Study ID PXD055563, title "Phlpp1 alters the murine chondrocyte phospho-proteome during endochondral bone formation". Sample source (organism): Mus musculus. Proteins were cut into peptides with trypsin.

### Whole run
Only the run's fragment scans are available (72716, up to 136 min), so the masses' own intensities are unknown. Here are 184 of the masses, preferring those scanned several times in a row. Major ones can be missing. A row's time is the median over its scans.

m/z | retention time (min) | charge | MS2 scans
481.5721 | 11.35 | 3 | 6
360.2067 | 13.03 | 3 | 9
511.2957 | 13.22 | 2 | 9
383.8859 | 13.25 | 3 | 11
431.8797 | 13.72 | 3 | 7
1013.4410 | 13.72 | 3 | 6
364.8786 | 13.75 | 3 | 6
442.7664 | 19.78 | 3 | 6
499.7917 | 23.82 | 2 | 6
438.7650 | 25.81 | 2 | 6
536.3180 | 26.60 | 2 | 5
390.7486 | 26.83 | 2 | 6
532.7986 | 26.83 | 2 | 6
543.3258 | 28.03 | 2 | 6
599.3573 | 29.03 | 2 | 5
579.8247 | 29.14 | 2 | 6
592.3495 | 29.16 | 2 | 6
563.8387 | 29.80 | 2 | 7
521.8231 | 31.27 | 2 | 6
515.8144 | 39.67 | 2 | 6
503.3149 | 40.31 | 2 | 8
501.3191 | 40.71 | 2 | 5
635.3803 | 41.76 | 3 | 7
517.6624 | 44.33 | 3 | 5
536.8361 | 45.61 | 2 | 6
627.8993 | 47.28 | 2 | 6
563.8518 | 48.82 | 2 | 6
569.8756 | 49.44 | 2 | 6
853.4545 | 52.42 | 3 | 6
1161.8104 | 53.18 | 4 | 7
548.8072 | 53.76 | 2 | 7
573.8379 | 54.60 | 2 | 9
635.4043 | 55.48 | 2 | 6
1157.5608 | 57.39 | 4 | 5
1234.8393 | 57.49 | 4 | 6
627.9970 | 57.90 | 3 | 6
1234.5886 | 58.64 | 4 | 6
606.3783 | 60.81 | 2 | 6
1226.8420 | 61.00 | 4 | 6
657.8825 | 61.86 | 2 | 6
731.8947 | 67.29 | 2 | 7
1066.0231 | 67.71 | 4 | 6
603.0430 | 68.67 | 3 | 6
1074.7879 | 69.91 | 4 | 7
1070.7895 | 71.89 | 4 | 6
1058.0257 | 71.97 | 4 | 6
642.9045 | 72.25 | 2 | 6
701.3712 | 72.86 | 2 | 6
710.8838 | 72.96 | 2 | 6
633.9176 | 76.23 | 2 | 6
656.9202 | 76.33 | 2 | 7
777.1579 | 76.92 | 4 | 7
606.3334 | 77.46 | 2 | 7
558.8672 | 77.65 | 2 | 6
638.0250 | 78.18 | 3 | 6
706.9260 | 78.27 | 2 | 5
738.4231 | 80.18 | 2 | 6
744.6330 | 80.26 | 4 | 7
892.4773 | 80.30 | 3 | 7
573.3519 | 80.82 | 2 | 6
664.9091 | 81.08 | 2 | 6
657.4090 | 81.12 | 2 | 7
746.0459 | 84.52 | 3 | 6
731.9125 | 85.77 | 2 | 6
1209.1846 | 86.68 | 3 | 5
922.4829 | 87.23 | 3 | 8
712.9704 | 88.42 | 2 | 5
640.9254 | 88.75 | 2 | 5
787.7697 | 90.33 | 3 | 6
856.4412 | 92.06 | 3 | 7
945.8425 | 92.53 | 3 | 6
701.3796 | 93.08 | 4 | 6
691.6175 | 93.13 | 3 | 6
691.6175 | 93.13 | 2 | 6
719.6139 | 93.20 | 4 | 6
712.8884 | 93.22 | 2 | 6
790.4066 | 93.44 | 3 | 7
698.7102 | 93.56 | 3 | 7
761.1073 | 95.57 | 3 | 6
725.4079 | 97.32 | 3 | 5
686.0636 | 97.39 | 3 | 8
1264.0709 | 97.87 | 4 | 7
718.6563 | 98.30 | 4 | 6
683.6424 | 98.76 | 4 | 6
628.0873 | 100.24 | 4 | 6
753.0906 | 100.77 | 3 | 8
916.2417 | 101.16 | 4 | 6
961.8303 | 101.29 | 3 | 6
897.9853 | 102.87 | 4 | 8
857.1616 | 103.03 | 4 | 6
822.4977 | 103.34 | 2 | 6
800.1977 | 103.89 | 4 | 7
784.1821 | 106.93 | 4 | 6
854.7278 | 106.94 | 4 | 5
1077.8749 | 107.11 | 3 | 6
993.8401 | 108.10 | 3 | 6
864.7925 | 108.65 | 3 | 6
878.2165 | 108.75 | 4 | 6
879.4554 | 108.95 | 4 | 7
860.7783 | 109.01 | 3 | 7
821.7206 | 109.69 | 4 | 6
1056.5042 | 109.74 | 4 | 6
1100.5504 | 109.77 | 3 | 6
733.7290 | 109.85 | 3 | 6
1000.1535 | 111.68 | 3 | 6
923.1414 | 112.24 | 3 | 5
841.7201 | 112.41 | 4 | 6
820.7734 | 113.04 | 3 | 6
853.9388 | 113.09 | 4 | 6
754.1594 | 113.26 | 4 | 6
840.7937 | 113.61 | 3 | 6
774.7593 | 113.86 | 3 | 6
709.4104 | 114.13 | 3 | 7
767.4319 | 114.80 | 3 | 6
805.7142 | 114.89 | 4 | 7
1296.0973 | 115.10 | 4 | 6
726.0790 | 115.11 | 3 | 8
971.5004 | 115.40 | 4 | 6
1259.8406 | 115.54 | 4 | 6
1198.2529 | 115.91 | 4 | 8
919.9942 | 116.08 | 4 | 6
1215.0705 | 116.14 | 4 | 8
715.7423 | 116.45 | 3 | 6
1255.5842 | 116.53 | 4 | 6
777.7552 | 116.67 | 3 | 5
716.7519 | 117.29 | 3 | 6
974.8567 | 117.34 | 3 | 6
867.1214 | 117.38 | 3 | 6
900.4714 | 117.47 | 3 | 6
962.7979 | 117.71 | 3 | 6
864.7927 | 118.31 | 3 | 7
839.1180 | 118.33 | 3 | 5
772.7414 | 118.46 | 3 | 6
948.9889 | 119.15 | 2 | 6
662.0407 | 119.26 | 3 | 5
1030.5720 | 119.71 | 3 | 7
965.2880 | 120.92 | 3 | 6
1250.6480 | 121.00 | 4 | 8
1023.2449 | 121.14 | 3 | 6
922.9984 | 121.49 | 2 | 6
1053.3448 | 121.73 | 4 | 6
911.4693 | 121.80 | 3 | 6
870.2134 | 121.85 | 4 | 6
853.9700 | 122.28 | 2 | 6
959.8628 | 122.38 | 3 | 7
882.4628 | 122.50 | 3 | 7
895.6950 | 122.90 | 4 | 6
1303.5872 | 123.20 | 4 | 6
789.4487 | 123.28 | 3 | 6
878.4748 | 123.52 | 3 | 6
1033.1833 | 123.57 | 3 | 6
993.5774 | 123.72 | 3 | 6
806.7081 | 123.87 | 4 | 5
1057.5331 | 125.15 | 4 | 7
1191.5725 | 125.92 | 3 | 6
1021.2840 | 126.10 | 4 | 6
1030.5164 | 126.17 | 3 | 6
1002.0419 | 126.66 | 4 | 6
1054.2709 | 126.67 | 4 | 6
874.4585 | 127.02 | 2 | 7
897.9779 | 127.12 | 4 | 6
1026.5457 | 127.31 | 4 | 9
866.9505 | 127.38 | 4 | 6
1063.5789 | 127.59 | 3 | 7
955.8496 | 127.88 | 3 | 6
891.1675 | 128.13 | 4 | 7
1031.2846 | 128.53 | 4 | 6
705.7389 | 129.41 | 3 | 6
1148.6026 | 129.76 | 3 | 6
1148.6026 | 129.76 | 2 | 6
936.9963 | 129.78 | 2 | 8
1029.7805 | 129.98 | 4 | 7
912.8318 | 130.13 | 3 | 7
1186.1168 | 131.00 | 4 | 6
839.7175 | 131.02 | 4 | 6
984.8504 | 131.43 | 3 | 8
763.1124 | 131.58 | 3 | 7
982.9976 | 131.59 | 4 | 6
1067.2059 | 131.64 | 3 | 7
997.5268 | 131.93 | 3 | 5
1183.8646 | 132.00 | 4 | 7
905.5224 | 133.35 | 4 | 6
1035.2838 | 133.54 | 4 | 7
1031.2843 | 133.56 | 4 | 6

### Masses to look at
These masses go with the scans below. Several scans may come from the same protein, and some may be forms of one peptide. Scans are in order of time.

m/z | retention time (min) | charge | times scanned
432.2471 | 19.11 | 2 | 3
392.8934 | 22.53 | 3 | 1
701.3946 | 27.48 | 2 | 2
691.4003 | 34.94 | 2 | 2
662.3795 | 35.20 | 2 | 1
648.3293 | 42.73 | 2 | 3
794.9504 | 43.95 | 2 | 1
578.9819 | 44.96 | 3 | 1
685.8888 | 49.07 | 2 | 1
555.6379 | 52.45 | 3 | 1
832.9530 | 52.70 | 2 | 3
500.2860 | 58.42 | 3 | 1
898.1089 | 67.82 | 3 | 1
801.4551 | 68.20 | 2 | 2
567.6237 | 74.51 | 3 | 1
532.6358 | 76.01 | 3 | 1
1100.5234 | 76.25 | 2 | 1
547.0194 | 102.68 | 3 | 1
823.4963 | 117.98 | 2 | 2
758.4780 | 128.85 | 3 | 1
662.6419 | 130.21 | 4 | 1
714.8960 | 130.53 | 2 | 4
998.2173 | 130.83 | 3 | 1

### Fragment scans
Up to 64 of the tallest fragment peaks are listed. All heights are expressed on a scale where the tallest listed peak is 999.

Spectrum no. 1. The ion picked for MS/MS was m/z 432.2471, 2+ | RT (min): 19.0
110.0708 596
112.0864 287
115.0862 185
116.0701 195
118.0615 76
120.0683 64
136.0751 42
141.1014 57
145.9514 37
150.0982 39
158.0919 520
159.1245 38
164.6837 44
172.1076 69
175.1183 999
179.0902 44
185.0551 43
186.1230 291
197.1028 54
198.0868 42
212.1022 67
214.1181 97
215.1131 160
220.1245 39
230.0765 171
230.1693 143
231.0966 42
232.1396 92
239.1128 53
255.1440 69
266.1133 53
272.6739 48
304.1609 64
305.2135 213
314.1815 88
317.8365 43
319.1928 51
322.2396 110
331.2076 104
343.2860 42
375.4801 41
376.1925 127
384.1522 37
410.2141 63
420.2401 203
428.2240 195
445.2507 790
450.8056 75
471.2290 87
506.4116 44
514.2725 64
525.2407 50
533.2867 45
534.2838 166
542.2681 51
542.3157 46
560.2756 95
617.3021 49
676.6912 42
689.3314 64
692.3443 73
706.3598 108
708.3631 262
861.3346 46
Proposed sequence: none found

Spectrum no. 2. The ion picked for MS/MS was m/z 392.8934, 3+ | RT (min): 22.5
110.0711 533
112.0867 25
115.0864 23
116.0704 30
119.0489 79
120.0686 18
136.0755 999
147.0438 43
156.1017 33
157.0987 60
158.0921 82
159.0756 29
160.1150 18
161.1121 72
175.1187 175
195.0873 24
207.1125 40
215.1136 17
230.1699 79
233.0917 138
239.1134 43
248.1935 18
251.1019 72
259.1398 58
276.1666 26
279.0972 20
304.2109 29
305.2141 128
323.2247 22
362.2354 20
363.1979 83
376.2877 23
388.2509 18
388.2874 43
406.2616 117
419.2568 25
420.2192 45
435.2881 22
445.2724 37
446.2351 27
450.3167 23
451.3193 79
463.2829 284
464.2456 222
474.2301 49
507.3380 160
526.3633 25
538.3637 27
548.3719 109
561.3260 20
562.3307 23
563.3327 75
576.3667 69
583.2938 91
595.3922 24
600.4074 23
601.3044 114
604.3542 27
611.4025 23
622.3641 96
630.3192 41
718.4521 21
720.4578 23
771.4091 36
Proposed sequence: (+304.21)-TGIHTSTR, probability 0.99
Interpreted peaks: 175.1187 [y(1)], 276.1666 [y(2)], 363.1979 [y(3)], 464.2456 [y(4)], 601.3044 [y(5)], 771.4091 [y(7)], 406.2616 [b(1)], 463.2829 [b(2)], 576.3667 [b(3)], 158.0921 [y(1)-NH3], 259.1398 [y(2)-NH3], 446.2351 [y(4)-H2O], 583.2938 [y(5)-H2O], 445.2724 [b(2)-H2O], 435.2881 [a(2)], 548.3719 [a(3)], 239.1134 [HT internal], 110.0711 [H immonium], 112.0867 [R-NH3 immonium], 305.2141 [intact tag]

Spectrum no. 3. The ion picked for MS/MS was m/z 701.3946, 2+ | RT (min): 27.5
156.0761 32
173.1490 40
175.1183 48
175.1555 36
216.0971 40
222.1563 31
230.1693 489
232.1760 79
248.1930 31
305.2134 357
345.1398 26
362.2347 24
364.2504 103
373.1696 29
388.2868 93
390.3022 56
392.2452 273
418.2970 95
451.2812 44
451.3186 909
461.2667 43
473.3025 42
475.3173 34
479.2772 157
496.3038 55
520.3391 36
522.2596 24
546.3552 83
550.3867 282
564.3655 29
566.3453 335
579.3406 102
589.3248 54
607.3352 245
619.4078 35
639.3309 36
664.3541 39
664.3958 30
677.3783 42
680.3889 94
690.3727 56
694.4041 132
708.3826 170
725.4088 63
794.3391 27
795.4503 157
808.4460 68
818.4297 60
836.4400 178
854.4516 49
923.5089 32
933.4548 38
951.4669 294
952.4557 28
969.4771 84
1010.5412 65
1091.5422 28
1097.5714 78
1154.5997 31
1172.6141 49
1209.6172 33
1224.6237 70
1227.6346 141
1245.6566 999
Proposed sequence: (+304.21)-SSQTQN(+0.98)K(+304.21), probability 0.99
Interpreted peaks: 451.3186 [y(1)], 566.3453 [y(2)], 694.4041 [y(3)], 795.4503 [y(4)], 923.5089 [y(5)], 1010.5412 [y(6)], 392.2452 [b(1)], 479.2772 [b(2)], 607.3352 [b(3)], 708.3826 [b(4)], 836.4400 [b(5)], 951.4669 [b(6)], 677.3783 [y(3)-NH3], 461.2667 [b(2)-H2O], 589.3248 [b(3)-H2O], 690.3727 [b(4)-H2O], 818.4297 [b(5)-H2O], 933.4548 [b(6)-H2O], 364.2504 [a(1)], 451.2812 [a(2)], 579.3406 [a(3)], 680.3889 [a(4)], 808.4460 [a(5)], 216.0971 [SQ internal], 345.1398 [TQN(+0.98) internal], 305.2134 [intact tag]

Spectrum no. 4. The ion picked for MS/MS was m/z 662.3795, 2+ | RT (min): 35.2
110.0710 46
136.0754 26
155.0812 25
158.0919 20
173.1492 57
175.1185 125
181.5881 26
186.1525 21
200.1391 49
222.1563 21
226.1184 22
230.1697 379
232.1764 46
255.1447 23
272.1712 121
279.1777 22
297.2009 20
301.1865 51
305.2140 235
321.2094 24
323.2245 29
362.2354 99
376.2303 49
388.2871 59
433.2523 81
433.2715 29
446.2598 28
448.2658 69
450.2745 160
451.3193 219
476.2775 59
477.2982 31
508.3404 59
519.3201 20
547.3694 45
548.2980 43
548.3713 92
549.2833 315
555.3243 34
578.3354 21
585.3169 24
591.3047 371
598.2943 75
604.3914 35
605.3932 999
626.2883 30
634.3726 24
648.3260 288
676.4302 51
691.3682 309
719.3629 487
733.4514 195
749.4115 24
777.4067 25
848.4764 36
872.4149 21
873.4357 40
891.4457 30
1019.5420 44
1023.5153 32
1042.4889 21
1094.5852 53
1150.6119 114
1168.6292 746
Proposed sequence: (+304.21)-GNDGAPGK(+304.21), probability 0.99
Interpreted peaks: 451.3193 [y(1)], 508.3404 [y(2)], 605.3932 [y(3)], 676.4302 [y(4)], 733.4514 [y(5)], 848.4764 [y(6)], 362.2354 [b(1)], 476.2775 [b(2)], 591.3047 [b(3)], 648.3260 [b(4)], 719.3629 [b(5)], 873.4357 [b(7)], 691.3682 [a(5)], 155.0812 [PG internal], 226.1184 [GAP internal], 305.2140 [intact tag]

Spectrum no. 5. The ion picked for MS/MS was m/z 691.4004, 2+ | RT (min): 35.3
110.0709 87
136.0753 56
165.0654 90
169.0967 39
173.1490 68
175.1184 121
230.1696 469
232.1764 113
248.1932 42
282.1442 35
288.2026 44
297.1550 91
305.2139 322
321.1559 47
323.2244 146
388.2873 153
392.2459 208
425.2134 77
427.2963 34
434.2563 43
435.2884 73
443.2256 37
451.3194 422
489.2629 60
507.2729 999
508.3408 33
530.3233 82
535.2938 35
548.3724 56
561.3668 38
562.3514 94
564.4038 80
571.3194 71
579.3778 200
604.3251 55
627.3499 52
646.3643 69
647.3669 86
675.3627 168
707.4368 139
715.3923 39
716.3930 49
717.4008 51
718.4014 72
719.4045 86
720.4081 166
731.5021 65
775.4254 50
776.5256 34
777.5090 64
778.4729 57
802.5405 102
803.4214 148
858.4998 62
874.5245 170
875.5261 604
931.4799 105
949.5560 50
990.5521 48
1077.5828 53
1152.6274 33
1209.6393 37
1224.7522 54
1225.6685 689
Proposed sequence: (+304.21)-SDPAQQK(+304.21), probability 0.99
Interpreted peaks: 451.3194 [y(1)], 579.3778 [y(2)], 707.4368 [y(3)], 778.4729 [y(4)], 875.5261 [y(5)], 990.5521 [y(6)], 392.2459 [b(1)], 507.2729 [b(2)], 604.3251 [b(3)], 675.3627 [b(4)], 803.4214 [b(5)], 931.4799 [b(6)], 561.3668 [y(2)-H2O], 562.3514 [y(2)-NH3], 858.4998 [y(5)-NH3], 489.2629 [b(2)-H2O], 647.3669 [a(4)], 775.4254 [a(5)], 169.0967 [PA internal], 297.1550 [PAQ internal], 425.2134 [PAQQ internal], 305.2139 [intact tag]

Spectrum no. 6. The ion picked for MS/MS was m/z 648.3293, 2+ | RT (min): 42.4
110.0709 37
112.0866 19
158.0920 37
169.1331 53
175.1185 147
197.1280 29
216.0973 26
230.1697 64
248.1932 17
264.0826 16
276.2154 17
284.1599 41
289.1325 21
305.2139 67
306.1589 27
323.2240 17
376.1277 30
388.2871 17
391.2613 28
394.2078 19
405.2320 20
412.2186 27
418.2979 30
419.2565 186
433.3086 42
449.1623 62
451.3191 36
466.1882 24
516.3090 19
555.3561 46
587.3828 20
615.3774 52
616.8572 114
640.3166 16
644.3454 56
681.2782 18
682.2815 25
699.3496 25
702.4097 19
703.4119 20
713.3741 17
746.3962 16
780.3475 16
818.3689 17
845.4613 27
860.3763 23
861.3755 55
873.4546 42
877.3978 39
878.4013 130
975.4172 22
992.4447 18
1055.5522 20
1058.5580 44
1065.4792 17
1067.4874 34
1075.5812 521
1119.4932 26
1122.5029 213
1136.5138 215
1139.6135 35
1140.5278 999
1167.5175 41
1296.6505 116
Proposed sequence: (+304.21)-NPVSQC(+57.02)MR, probability 0.99
Interpreted peaks: 175.1185 [y(1)], 306.1589 [y(2)], 466.1882 [y(3)], 681.2782 [y(5)], 780.3475 [y(6)], 877.3978 [y(7)], 419.2565 [b(1)], 516.3090 [b(2)], 615.3774 [b(3)], 702.4097 [b(4)], 158.0920 [y(1)-NH3], 289.1325 [y(2)-NH3], 449.1623 [y(3)-NH3], 860.3763 [y(7)-NH3], 391.2613 [a(1)], 587.3828 [a(3)], 112.0866 [R-NH3 immonium], 305.2139 [intact tag]

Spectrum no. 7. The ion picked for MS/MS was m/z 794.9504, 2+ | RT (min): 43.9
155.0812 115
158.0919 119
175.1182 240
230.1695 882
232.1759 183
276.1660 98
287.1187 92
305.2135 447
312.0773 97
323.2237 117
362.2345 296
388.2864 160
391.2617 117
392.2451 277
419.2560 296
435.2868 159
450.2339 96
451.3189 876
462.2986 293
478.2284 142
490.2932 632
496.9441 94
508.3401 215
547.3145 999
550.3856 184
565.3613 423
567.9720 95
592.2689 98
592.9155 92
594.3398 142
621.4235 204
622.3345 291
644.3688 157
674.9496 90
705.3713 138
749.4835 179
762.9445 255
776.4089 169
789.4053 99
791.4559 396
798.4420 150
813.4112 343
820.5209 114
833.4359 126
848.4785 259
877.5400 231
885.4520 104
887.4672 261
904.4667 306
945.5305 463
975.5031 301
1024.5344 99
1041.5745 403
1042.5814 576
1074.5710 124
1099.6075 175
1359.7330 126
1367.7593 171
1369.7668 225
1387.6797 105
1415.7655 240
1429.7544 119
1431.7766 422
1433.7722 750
Proposed sequence: (+304.21)-GGAGPPGPEGGK(+304.21), probability 0.99
Interpreted peaks: 451.3189 [y(1)], 508.3401 [y(2)], 565.3613 [y(3)], 791.4559 [y(5)], 848.4785 [y(6)], 945.5305 [y(7)], 1042.5814 [y(8)], 1099.6075 [y(9)], 362.2345 [b(1)], 419.2560 [b(2)], 490.2932 [b(3)], 547.3145 [b(4)], 644.3688 [b(5)], 798.4420 [b(7)], 1024.5344 [b(9)], 391.2617 [a(2)], 462.2986 [a(3)], 478.2284 [PPGPE internal], 305.2135 [intact tag]

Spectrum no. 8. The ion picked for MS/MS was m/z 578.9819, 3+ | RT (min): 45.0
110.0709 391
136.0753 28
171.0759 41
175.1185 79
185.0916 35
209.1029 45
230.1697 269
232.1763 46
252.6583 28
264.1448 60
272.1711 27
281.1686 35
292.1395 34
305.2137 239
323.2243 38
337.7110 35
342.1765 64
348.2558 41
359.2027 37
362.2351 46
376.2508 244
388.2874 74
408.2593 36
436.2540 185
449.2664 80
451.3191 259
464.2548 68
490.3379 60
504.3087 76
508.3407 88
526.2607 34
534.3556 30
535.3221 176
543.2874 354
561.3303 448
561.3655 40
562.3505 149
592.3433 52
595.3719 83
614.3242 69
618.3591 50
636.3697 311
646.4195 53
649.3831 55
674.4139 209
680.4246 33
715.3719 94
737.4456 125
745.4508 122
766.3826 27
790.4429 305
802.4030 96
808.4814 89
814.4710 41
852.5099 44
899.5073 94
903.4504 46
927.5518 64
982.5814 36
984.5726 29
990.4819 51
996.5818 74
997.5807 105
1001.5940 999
Proposed sequence: (+304.21)-AQGLASTSTAPSPSR, probability 0.99
Interpreted peaks: 175.1185 [y(1)], 359.2027 [y(3)], 543.2874 [y(5)], 614.3242 [y(6)], 715.3719 [y(7)], 802.4030 [y(8)], 903.4504 [y(9)], 990.4819 [y(10)], 376.2508 [b(1)], 504.3087 [b(2)], 561.3303 [b(3)], 674.4139 [b(4)], 745.4508 [b(5)], 342.1765 [y(3)-NH3], 526.2607 [y(5)-NH3], 814.4710 [b(6)-H2O], 348.2558 [a(1)], 646.4195 [a(4)], 305.2137 [intact tag]

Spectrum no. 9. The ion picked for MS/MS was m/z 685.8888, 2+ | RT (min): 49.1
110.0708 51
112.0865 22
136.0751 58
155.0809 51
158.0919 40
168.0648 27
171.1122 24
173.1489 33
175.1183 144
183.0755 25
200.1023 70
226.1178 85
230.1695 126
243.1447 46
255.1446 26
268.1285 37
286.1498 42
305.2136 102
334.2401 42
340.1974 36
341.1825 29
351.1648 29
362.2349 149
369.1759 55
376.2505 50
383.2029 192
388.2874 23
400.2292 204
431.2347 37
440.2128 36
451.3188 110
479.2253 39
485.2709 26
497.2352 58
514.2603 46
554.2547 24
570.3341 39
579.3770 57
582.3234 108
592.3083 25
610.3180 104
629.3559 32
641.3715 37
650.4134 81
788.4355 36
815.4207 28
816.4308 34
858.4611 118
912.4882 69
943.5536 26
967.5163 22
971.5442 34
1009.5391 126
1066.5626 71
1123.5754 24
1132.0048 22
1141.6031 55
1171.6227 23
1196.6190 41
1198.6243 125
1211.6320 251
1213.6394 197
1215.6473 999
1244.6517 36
Proposed sequence: (+304.21)-GPP(+15.99)GTAGIPGAR, probability 0.70
Interpreted peaks: 175.1183 [y(1)], 400.2292 [y(4)], 570.3341 [y(6)], 641.3715 [y(7)], 912.4882 [y(10)], 1009.5391 [y(11)], 362.2349 [b(1)], 629.3559 [b(4)], 858.4611 [b(7)], 971.5442 [b(8)], 158.0919 [y(1)-NH3], 286.1498 [y(3)-NH3], 383.2029 [y(4)-NH3], 334.2401 [a(1)], 943.5536 [a(8)], 226.1178 [PGA internal], 268.1285 [PP(+15.99)G internal], 369.1759 [PP(+15.99)GT internal], 440.2128 [PP(+15.99)GTA internal], 497.2352 [PP(+15.99)GTAG internal], 112.0865 [R-NH3 immonium], 305.2136 [intact tag]

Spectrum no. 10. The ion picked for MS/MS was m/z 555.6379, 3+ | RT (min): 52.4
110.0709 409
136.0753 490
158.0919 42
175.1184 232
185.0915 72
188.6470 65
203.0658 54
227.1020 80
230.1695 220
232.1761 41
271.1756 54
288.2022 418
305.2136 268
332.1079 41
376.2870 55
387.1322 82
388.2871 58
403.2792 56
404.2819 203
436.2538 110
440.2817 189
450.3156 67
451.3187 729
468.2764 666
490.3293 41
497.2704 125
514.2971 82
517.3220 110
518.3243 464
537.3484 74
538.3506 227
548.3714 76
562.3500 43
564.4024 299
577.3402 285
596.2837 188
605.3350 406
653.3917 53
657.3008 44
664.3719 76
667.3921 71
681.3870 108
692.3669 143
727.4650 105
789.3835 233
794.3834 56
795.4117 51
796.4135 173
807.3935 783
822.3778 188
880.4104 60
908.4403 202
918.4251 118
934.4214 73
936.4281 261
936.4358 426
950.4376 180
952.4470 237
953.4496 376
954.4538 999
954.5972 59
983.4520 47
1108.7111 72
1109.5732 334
Proposed sequence: (+304.21)-VNYDTTESK(+304.21), probability 0.99
Interpreted peaks: 451.3187 [y(1)], 538.3506 [y(2)], 667.3921 [y(3)], 404.2819 [b(1)], 518.3243 [b(2)], 681.3870 [b(3)], 796.4135 [b(4)], 376.2870 [a(1)], 490.3293 [a(2)], 653.3917 [a(3)], 136.0753 [Y immonium], 305.2136 [intact tag]

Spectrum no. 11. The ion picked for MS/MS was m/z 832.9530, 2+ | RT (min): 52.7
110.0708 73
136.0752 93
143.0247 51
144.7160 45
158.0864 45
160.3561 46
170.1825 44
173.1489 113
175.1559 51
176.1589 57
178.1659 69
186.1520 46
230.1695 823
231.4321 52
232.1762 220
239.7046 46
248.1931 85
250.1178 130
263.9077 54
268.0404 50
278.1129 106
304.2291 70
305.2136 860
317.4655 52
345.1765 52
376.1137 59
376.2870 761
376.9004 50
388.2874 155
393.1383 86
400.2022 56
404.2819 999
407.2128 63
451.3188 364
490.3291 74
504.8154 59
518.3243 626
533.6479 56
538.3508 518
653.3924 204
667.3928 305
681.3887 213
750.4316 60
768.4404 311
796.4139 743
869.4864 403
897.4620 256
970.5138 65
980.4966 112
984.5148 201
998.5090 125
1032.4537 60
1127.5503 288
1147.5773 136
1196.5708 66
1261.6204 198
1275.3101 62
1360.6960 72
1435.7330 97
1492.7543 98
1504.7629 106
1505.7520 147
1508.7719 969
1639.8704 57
Same neutral mass as scan 10, in a different charge state and at about the same time. Recurring here: that scan's b(1), b(2), b(3), b(4), y(1), y(2) and y(3).
Proposed sequence: (+304.21)-VNYDTTESK(+304.21), probability 0.99
Interpreted peaks: 451.3188 [y(1)], 538.3508 [y(2)], 667.3928 [y(3)], 768.4404 [y(4)], 869.4864 [y(5)], 984.5148 [y(6)], 1147.5773 [y(7)], 1261.6204 [y(8)], 404.2819 [b(1)], 518.3243 [b(2)], 681.3887 [b(3)], 796.4139 [b(4)], 897.4620 [b(5)], 998.5090 [b(6)], 1127.5503 [b(7)], 750.4316 [y(4)-H2O], 980.4966 [b(6)-H2O], 1196.5708 [b(8)-H2O], 376.2870 [a(1)], 490.3291 [a(2)], 653.3924 [a(3)], 970.5138 [a(6)], 250.1178 [NY-CO internal], 278.1129 [NY internal], 393.1383 [NYD internal], 136.0752 [Y immonium], 305.2136 [intact tag]

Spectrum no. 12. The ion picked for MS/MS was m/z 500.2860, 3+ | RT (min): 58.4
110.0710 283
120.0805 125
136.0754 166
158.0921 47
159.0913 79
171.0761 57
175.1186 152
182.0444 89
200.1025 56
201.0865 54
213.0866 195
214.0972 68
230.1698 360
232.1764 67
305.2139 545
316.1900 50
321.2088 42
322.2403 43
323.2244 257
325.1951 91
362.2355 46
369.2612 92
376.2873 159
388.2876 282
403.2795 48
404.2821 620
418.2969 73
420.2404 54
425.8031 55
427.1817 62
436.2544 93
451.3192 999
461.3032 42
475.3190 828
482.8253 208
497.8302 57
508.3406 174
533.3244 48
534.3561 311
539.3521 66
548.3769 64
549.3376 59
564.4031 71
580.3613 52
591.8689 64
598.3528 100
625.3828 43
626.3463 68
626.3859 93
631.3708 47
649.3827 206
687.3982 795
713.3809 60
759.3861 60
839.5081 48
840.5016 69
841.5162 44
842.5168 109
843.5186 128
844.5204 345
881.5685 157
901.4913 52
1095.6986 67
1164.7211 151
Proposed sequence: (+304.21)-VAPDVDM(+15.99)K(+304.21), probability 0.99
Interpreted peaks: 451.3192 [y(1)], 598.3528 [y(2)], 713.3809 [y(3)], 404.2821 [b(1)], 475.3190 [b(2)], 687.3982 [b(4)], 901.4913 [b(6)], 534.3561 [y(2)-CH4SO], 649.3827 [y(3)-CH4SO], 376.2873 [a(1)], 427.1817 [PDVD internal], 305.2139 [intact tag]

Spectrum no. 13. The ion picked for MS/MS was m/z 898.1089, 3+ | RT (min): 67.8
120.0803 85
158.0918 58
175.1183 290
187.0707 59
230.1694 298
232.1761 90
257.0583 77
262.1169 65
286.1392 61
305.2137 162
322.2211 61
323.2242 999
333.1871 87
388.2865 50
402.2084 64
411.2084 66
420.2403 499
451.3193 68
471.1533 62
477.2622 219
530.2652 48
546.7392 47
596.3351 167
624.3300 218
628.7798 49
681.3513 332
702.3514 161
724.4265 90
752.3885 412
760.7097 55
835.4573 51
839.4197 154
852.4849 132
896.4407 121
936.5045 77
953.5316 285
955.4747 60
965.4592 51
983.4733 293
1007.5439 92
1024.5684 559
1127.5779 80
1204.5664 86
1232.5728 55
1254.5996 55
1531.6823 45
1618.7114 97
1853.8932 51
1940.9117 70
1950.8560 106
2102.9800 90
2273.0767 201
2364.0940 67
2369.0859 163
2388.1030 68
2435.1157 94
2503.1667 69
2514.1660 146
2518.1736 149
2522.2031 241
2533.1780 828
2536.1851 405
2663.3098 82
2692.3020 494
Proposed sequence: (+304.21)-DDTSRYDERPGPSPLPHRDR + a sodium ion in place of a proton (+21.982 Da) (site open), probability 0.40
Interpreted peaks: 175.1183 [y(1)], 896.4407 [y(15)²⁺], 2273.0767 [y(19)], 420.2403 [b(1)], 1618.7114 [b(11)], 2518.1736 [b(19)], 158.0918 [y(1)-NH3], 2692.3020 [precursor], 305.2137 [intact tag]

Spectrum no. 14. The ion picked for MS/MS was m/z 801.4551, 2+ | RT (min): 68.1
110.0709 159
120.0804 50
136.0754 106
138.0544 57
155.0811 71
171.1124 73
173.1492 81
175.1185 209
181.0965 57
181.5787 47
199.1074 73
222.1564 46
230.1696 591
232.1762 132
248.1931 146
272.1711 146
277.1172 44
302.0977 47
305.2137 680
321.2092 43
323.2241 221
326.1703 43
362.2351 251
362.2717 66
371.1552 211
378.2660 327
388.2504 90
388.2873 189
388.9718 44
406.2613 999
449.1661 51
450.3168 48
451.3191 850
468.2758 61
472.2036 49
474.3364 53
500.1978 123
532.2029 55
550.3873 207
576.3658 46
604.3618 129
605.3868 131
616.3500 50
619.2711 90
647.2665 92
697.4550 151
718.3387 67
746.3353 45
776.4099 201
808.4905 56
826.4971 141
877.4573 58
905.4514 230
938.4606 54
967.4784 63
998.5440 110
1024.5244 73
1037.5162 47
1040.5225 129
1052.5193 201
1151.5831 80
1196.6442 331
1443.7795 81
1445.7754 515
Proposed sequence: (+304.21)-TPTGDEFVK(+304.21), probability 0.99
Interpreted peaks: 451.3191 [y(1)], 550.3873 [y(2)], 697.4550 [y(3)], 826.4971 [y(4)], 998.5440 [y(6)], 1196.6442 [y(8)], 406.2613 [b(1)], 604.3618 [b(3)], 776.4099 [b(5)], 905.4514 [b(6)], 1052.5193 [b(7)], 1151.5831 [b(8)], 808.4905 [y(4)-H2O], 378.2660 [a(1)], 576.3658 [a(3)], 877.4573 [a(6)], 1024.5244 [a(7)], 171.1124 [PT-CO internal], 181.0965 [PT-H2O internal], 199.1074 [PT internal], 277.1172 [EF internal], 302.0977 [GDE internal], 371.1552 [PTGD internal], 449.1661 [GDEF internal], 500.1978 [PTGDE internal], 647.2665 [PTGDEF internal], 120.0804 [F immonium], 305.2137 [intact tag]

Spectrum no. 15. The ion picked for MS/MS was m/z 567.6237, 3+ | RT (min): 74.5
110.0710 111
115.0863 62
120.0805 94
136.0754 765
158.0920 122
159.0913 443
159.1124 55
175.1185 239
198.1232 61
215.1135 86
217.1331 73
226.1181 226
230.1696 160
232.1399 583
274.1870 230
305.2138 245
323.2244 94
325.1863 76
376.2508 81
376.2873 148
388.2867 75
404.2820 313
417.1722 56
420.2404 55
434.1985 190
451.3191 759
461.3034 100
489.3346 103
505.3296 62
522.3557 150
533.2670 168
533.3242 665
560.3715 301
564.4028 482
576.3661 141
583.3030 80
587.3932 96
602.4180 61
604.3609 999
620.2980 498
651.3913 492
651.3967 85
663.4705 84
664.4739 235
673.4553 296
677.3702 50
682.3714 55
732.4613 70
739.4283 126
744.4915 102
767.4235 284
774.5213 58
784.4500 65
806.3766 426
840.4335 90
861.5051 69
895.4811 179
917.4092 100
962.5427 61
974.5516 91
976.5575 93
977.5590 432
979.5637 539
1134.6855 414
Proposed sequence: (+304.21)-VEAYQWSVSDGR, probability 0.99
Interpreted peaks: 175.1185 [y(1)], 232.1399 [y(2)], 434.1985 [y(4)], 533.2670 [y(5)], 620.2980 [y(6)], 806.3766 [y(7)], 404.2820 [b(1)], 533.3242 [b(2)], 604.3609 [b(3)], 767.4235 [b(4)], 895.4811 [b(5)], 158.0920 [y(1)-NH3], 215.1135 [y(2)-NH3], 417.1722 [y(4)-NH3], 917.4092 [y(8)-NH3], 376.2873 [a(1)], 505.3296 [a(2)], 576.3661 [a(3)], 739.4283 [a(4)], 136.0754 [Y immonium], 159.0913 [W immonium], 305.2138 [intact tag]
Looks chimeric with: (+304.21)-VGVLAASM(+15.99)EAK(+304.21), charge 3, m/z 567.34; its peaks: 451.3191 [y(1)], 461.3034 [b(2)], 522.3557 [y(2)], 560.3715 [b(3)], 651.3967 [y(3)], 673.4553 [b(4)], 744.4915 [b(5)]

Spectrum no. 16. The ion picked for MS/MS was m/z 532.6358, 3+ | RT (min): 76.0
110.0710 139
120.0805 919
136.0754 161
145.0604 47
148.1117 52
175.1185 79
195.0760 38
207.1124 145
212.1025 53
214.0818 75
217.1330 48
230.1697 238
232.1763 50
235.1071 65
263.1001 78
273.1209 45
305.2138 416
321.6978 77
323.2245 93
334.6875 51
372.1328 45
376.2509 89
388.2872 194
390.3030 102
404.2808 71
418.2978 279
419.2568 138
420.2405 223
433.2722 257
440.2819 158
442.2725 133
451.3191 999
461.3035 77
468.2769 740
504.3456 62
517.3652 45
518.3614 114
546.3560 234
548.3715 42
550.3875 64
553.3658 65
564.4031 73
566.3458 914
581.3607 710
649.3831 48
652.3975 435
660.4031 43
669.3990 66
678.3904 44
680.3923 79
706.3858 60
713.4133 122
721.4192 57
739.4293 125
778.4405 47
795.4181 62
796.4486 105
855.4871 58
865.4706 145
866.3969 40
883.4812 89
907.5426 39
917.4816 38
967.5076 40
Proposed sequence: (+304.21)-YLASGSFDK(+304.21), probability 0.99
Interpreted peaks: 451.3191 [y(1)], 566.3458 [y(2)], 713.4133 [y(3)], 468.2769 [b(1)], 581.3607 [b(2)], 652.3975 [b(3)], 739.4293 [b(4)], 796.4486 [b(5)], 883.4812 [b(6)], 721.4192 [b(4)-H2O], 778.4405 [b(5)-H2O], 865.4706 [b(6)-H2O], 440.2819 [a(1)], 553.3658 [a(2)], 855.4871 [a(6)], 145.0604 [SG internal], 207.1124 [SF-CO internal], 235.1071 [SF internal], 263.1001 [FD internal], 120.0805 [F immonium], 136.0754 [Y immonium], 305.2138 [intact tag]

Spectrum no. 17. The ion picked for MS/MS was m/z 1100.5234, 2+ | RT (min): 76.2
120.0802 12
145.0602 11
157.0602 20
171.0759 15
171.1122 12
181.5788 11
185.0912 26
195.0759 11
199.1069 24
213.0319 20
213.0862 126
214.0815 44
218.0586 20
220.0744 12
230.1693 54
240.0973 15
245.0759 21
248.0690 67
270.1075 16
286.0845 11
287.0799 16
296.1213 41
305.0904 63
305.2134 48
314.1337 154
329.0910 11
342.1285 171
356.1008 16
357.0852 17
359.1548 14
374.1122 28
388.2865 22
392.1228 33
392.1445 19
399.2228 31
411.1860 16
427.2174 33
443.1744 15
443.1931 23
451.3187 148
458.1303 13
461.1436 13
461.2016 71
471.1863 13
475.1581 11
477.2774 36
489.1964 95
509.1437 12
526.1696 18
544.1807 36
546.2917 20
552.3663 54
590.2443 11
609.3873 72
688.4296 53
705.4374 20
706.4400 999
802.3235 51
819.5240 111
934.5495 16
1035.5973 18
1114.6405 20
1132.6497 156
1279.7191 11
Proposed sequence: SC(+57.02)GSSTPDEFPTDIPGTK(+304.21), probability 0.99
Interpreted peaks: 451.3187 [y(1)], 552.3663 [y(2)], 609.3873 [y(3)], 706.4400 [y(4)], 819.5240 [y(5)], 934.5495 [y(6)], 1035.5973 [y(7)], 1132.6497 [y(8)], 1279.7191 [y(9)], 248.0690 [b(2)], 305.0904 [b(3)], 392.1228 [b(4)], 688.4296 [y(4)-H2O], 1114.6405 [y(8)-H2O], 287.0799 [b(3)-H2O], 374.1122 [b(4)-H2O], 461.1436 [b(5)-H2O], 220.0744 [a(2)], 145.0602 [GS internal], 171.1122 [TP-CO internal], 185.0912 [PD-CO internal], 199.1069 [TP internal], 213.0862 [PD internal], 218.0586 [C(+57.02)G internal], 245.0759 [DE internal], 296.1213 [TPD-H2O internal], 314.1337 [TPD internal], 342.1285 [PDE internal], 392.1445 [DEF internal], 427.2174 [PTDI internal], 443.1744 [TPDE internal], 461.2016 [FPTD internal], 489.1964 [PDEF internal], 120.0802 [F immonium], 305.2134 [intact tag]

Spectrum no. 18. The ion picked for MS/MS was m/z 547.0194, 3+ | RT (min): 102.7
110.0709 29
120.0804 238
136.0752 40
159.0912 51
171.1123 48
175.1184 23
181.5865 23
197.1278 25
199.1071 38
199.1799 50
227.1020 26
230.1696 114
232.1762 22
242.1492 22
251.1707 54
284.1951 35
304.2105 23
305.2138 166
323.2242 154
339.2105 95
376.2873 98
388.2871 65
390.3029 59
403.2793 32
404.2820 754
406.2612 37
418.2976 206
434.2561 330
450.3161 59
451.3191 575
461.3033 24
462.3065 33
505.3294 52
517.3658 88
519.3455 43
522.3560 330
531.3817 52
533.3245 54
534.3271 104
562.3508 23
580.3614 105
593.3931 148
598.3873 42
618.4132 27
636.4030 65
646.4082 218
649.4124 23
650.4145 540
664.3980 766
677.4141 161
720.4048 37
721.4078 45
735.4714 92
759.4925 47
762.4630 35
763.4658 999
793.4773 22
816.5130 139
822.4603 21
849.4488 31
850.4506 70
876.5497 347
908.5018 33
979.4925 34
Proposed sequence: (+304.21)-VPYVIIGAAK(+304.21), probability 0.99
Interpreted peaks: 451.3191 [y(1)], 522.3560 [y(2)], 593.3931 [y(3)], 650.4145 [y(4)], 404.2820 [b(1)], 664.3980 [b(3)], 763.4658 [b(4)], 876.5497 [b(5)], 505.3294 [y(2)-NH3], 376.2873 [a(1)], 636.4030 [a(3)], 735.4714 [a(4)], 171.1123 [IG internal], 242.1492 [IGA internal], 284.1951 [IIG internal], 136.0752 [Y immonium], 305.2138 [intact tag]
Looks chimeric with: (+304.21)-LVEIGFPEK(+304.21), charge 3, m/z 547.34; its peaks: 517.3658 [b(2)], 580.3614 [y(2)], 646.4082 [b(3)], 677.4141 [y(3)], 759.4925 [b(4)], 816.5130 [b(5)]

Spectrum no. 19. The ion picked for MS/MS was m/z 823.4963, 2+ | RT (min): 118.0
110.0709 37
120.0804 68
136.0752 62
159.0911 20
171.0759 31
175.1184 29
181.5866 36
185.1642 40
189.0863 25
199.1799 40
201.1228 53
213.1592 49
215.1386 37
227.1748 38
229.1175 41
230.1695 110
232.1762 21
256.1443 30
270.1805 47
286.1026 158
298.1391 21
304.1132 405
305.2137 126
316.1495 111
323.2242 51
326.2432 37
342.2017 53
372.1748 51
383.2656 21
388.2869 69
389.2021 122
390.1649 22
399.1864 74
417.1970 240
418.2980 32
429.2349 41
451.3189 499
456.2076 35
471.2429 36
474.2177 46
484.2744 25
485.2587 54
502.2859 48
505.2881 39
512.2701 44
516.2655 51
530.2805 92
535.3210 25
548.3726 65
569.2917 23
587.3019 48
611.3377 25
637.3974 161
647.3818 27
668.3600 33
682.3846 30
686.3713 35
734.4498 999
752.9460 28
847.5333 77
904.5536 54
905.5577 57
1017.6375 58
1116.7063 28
Proposed sequence: TSDLIVLGLPWK(+304.21), probability 0.99
Interpreted peaks: 451.3189 [y(1)], 637.3974 [y(2)], 734.4498 [y(3)], 847.5333 [y(4)], 904.5536 [y(5)], 1017.6375 [y(6)], 1116.7063 [y(7)], 189.0863 [b(2)], 304.1132 [b(3)], 417.1970 [b(4)], 530.2805 [b(5)], 171.0759 [b(2)-H2O], 286.1026 [b(3)-H2O], 399.1864 [b(4)-H2O], 512.2701 [b(5)-H2O], 611.3377 [b(6)-H2O], 389.2021 [a(4)], 502.2859 [a(5)], 185.1642 [IV-CO internal], 199.1799 [LI-CO internal], 201.1228 [DL-CO internal], 213.1592 [IV internal], 227.1748 [LI internal], 229.1175 [DL internal], 270.1805 [VLG internal], 298.1391 [SDL-H2O internal], 316.1495 [SDL internal], 326.2432 [LIV internal], 342.2017 [DLI internal], 383.2656 [IVLG internal], 429.2349 [SDLI internal], 159.0911 [W immonium], 305.2137 [intact tag], 905.5577 [y(5) 13C]

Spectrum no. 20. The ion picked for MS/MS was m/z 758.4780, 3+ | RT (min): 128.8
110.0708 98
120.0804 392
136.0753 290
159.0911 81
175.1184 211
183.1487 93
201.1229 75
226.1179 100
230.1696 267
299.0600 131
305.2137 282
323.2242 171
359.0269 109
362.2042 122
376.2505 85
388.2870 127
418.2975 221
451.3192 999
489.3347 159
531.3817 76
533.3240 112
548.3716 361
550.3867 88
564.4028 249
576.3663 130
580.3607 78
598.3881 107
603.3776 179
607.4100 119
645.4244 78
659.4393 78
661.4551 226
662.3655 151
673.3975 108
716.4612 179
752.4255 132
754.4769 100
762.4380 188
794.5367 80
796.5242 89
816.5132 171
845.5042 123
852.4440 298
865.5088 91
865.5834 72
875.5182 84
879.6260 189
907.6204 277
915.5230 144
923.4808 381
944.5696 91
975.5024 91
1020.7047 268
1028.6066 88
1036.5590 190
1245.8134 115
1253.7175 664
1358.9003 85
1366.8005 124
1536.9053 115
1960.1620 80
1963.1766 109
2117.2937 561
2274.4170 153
Proposed sequence: (+304.21)-K(+304.21)GLLPQILENLLSAR, probability 0.99
Interpreted peaks: 175.1184 [y(1)], 673.3975 [y(6)], 915.5230 [y(8)], 1028.6066 [y(9)], 1253.7175 [y(11)], 1366.8005 [y(12)], 1536.9053 [y(14)], 794.5367 [b(2)], 907.6204 [b(3)], 1020.7047 [b(4)], 1245.8134 [b(6)], 1358.9003 [b(7)], 879.6260 [a(3)], 305.2137 [intact tag]

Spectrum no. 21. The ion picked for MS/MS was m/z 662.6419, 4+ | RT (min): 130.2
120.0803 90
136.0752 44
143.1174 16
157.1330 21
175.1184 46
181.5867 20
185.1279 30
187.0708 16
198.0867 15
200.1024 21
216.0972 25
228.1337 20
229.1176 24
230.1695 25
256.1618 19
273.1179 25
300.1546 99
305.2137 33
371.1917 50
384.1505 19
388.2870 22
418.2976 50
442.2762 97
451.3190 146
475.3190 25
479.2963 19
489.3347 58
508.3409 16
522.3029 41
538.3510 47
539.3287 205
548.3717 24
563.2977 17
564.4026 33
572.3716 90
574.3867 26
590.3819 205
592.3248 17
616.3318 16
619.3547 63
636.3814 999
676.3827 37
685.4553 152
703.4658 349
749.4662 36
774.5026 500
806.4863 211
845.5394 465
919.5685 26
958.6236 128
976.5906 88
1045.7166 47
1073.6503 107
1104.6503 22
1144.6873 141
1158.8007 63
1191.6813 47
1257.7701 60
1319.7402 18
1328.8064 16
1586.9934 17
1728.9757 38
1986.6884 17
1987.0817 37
Proposed sequence: (+304.21)-LATLAALDALAQSQGLGLPPPAVR, probability 0.99
Interpreted peaks: 175.1184 [y(1)], 442.2762 [y(4)], 539.3287 [y(5)], 636.3814 [y(6)], 749.4662 [y(7)], 806.4863 [y(8)], 919.5685 [y(9)], 976.5906 [y(10)], 1104.6503 [y(11)], 1191.6813 [y(12)], 1319.7402 [y(13)], 418.2976 [b(1)], 489.3347 [b(2)], 590.3819 [b(3)], 703.4658 [b(4)], 774.5026 [b(5)], 845.5394 [b(6)], 958.6236 [b(7)], 1073.6503 [b(8)], 1144.6873 [b(9)], 1257.7701 [b(10)], 1328.8064 [b(11)], 1728.9757 [b(15)], 522.3029 [y(5)-NH3], 619.3547 [y(6)-NH3], 572.3716 [b(3)-H2O], 685.4553 [b(4)-H2O], 157.1330 [LA-CO internal], 185.1279 [LA internal], 187.0708 [DA internal], 198.0867 [QS-H2O internal], 200.1024 [AQ internal], 216.0972 [QS internal], 228.1337 [GLG internal], 229.1176 [LD internal], 273.1179 [SQG internal], 300.1546 [ALD internal], 371.1917 [AALD internal], 305.2137 [intact tag]

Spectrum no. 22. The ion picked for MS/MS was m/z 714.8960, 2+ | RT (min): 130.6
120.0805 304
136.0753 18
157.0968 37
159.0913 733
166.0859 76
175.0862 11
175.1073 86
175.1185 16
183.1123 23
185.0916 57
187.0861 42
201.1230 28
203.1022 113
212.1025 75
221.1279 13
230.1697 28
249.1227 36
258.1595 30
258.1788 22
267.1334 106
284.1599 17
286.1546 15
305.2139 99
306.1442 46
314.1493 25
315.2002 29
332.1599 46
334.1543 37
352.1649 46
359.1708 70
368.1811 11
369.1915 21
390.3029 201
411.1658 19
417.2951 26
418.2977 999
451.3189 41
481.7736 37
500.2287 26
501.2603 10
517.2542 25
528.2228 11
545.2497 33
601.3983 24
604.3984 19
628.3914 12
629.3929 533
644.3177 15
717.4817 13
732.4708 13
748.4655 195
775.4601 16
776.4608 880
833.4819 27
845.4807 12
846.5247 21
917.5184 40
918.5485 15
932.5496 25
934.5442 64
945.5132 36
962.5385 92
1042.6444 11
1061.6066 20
Proposed sequence: (+304.21)-IPNFWVTTF, probability 0.99
Interpreted peaks: 166.0859 [y(1)], 267.1334 [y(2)], 368.1811 [y(3)], 418.2977 [b(1)], 629.3929 [b(3)], 776.4608 [b(4)], 962.5385 [b(5)], 1061.6066 [b(6)], 249.1227 [y(2)-H2O], 945.5132 [b(5)-NH3], 390.3029 [a(1)], 601.3983 [a(3)], 748.4655 [a(4)], 934.5442 [a(5)], 175.1073 [TT-CO internal], 183.1123 [VT-H2O internal], 185.0916 [TT-H2O internal], 201.1230 [VT internal], 203.1022 [TT internal], 212.1025 [PN internal], 258.1595 [WV-CO internal], 286.1546 [WV internal], 334.1543 [FW internal], 359.1708 [PNF internal], 545.2497 [PNFW internal], 644.3177 [PNFWV internal], 120.0805 [F immonium], 159.0913 [W immonium], 305.2139 [intact tag]

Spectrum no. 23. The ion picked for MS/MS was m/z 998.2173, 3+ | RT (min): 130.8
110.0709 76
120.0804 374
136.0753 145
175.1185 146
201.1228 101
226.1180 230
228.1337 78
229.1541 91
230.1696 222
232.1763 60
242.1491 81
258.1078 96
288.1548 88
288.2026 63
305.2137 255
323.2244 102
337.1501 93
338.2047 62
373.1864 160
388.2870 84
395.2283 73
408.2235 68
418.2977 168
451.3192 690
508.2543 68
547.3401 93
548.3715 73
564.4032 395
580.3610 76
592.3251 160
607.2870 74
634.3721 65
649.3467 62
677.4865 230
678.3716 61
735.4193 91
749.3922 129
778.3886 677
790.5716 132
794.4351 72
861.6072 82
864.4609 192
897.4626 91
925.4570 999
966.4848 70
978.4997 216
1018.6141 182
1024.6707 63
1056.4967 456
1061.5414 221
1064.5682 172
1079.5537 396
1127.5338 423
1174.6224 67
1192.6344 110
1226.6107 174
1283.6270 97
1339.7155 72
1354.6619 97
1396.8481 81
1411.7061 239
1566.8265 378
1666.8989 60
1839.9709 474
Proposed sequence: (+304.21)-TADGEFMAVGAIEPQFYALLLK(+304.21), probability 0.99
Interpreted peaks: 451.3192 [y(1)], 564.4032 [y(2)], 677.4865 [y(3)], 790.5716 [y(4)], 861.6072 [y(5)], 1024.6707 [y(6)], 1396.8481 [y(9)], 592.3251 [b(3)], 649.3467 [b(4)], 778.3886 [b(5)], 925.4570 [b(6)], 1056.4967 [b(7)], 1127.5338 [b(8)], 1226.6107 [b(9)], 1283.6270 [b(10)], 1354.6619 [b(11)], 897.4626 [a(6)], 226.1180 [PQ internal], 228.1337 [AVG internal], 242.1491 [GAI internal], 373.1864 [PQF internal], 607.2870 [PQFYA internal], 120.0804 [F immonium], 136.0753 [Y immonium], 305.2137 [intact tag]

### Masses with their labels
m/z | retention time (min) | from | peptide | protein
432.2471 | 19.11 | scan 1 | unknown | -
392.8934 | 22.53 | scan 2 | (+304.21)-TGIHTSTR | Prpf3
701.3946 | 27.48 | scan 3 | (+304.21)-SSQTQN(+0.98)K(+304.21) | Set
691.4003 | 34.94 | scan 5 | (+304.21)-SDPAQQK(+304.21) | Zfand2b
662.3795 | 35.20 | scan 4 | (+304.21)-GNDGAPGK(+304.21) | Col3a1 (or a close relative)
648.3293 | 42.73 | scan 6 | (+304.21)-NPVSQC(+57.02)MR | Tardbp
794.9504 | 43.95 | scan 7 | (+304.21)-GGAGPPGPEGGK(+304.21) | Col3a1
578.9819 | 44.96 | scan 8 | (+304.21)-AQGLASTSTAPSPSR | Zfand2b
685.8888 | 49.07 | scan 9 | (+304.21)-GPP(+15.99)GTAGIPGAR (uncertain) | Col3a1, if the peptide is right
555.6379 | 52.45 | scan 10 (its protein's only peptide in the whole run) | (+304.21)-VNYDTTESK(+304.21) | Snrnp70 (rests on one peptide)
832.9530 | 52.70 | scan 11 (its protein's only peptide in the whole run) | (+304.21)-VNYDTTESK(+304.21) | Snrnp70 (rests on one peptide)
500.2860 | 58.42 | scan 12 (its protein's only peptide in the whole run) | (+304.21)-VAPDVDM(+15.99)K(+304.21) | Acy1 (rests on one peptide)
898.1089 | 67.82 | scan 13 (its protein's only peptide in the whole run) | (+304.21)-DDTSRYDERPGPSPLPHRDR, carrying a sodium ion in place of a proton (+21.982 Da) at an undetermined site (only a guess) | Snrnp70, if the peptide is right (rests on one peptide)
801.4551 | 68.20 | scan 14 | (+304.21)-TPTGDEFVK(+304.21) | Pold1
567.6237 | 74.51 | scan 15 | (+304.21)-VEAYQWSVSDGR | Plaa
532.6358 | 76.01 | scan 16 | (+304.21)-YLASGSFDK(+304.21) | Tbl1x (or a close relative)
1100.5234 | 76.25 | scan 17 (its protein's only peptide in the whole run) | SC(+57.02)GSSTPDEFPTDIPGTK(+304.21) | Eif2s3x (rests on one peptide)
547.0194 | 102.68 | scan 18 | (+304.21)-VPYVIIGAAK(+304.21) | Pold1
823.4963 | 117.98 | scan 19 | TSDLIVLGLPWK(+304.21) | Tardbp
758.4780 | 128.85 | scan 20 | (+304.21)-K(+304.21)GLLPQILENLLSAR | Pold1
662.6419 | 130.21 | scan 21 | (+304.21)-LATLAALDALAQSQGLGLPPPAVR | Cand2
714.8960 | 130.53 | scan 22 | (+304.21)-IPNFWVTTF | Set
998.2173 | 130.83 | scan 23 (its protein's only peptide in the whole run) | (+304.21)-TADGEFMAVGAIEPQFYALLLK(+304.21) | Amacr (rests on one peptide)

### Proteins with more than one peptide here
- Scans 3 and 22: 2 peptides of Protein SET (Set, Q9EQU5). These scans cover residues 90-98 and 182-188 of its 289 residues.
- Scans 4 and 7: 2 peptides of Collagen alpha-1(III) chain (Col3a1, P08121). These scans cover residues 584-591 and 695-706 of its 1464 residues. 1 of the peptides could also come from a close relative. Scan 9 may belong here too.
- Scans 5 and 8: 2 peptides of AN1-type zinc finger protein 2B (Zfand2b, Q91X58). These scans cover residues 86-92 and 152-166 of its 257 residues.
- Scans 6 and 19: 2 peptides of TAR DNA-binding protein 43 (Tardbp, Q921F2). These scans cover residues 45-52 and 103-114 of its 414 residues.
- Scans 14, 18 and 20: 3 peptides of DNA polymerase delta catalytic subunit (Pold1, P52431). These scans cover residues 638-646, 651-665 and 920-929 of its 1105 residues.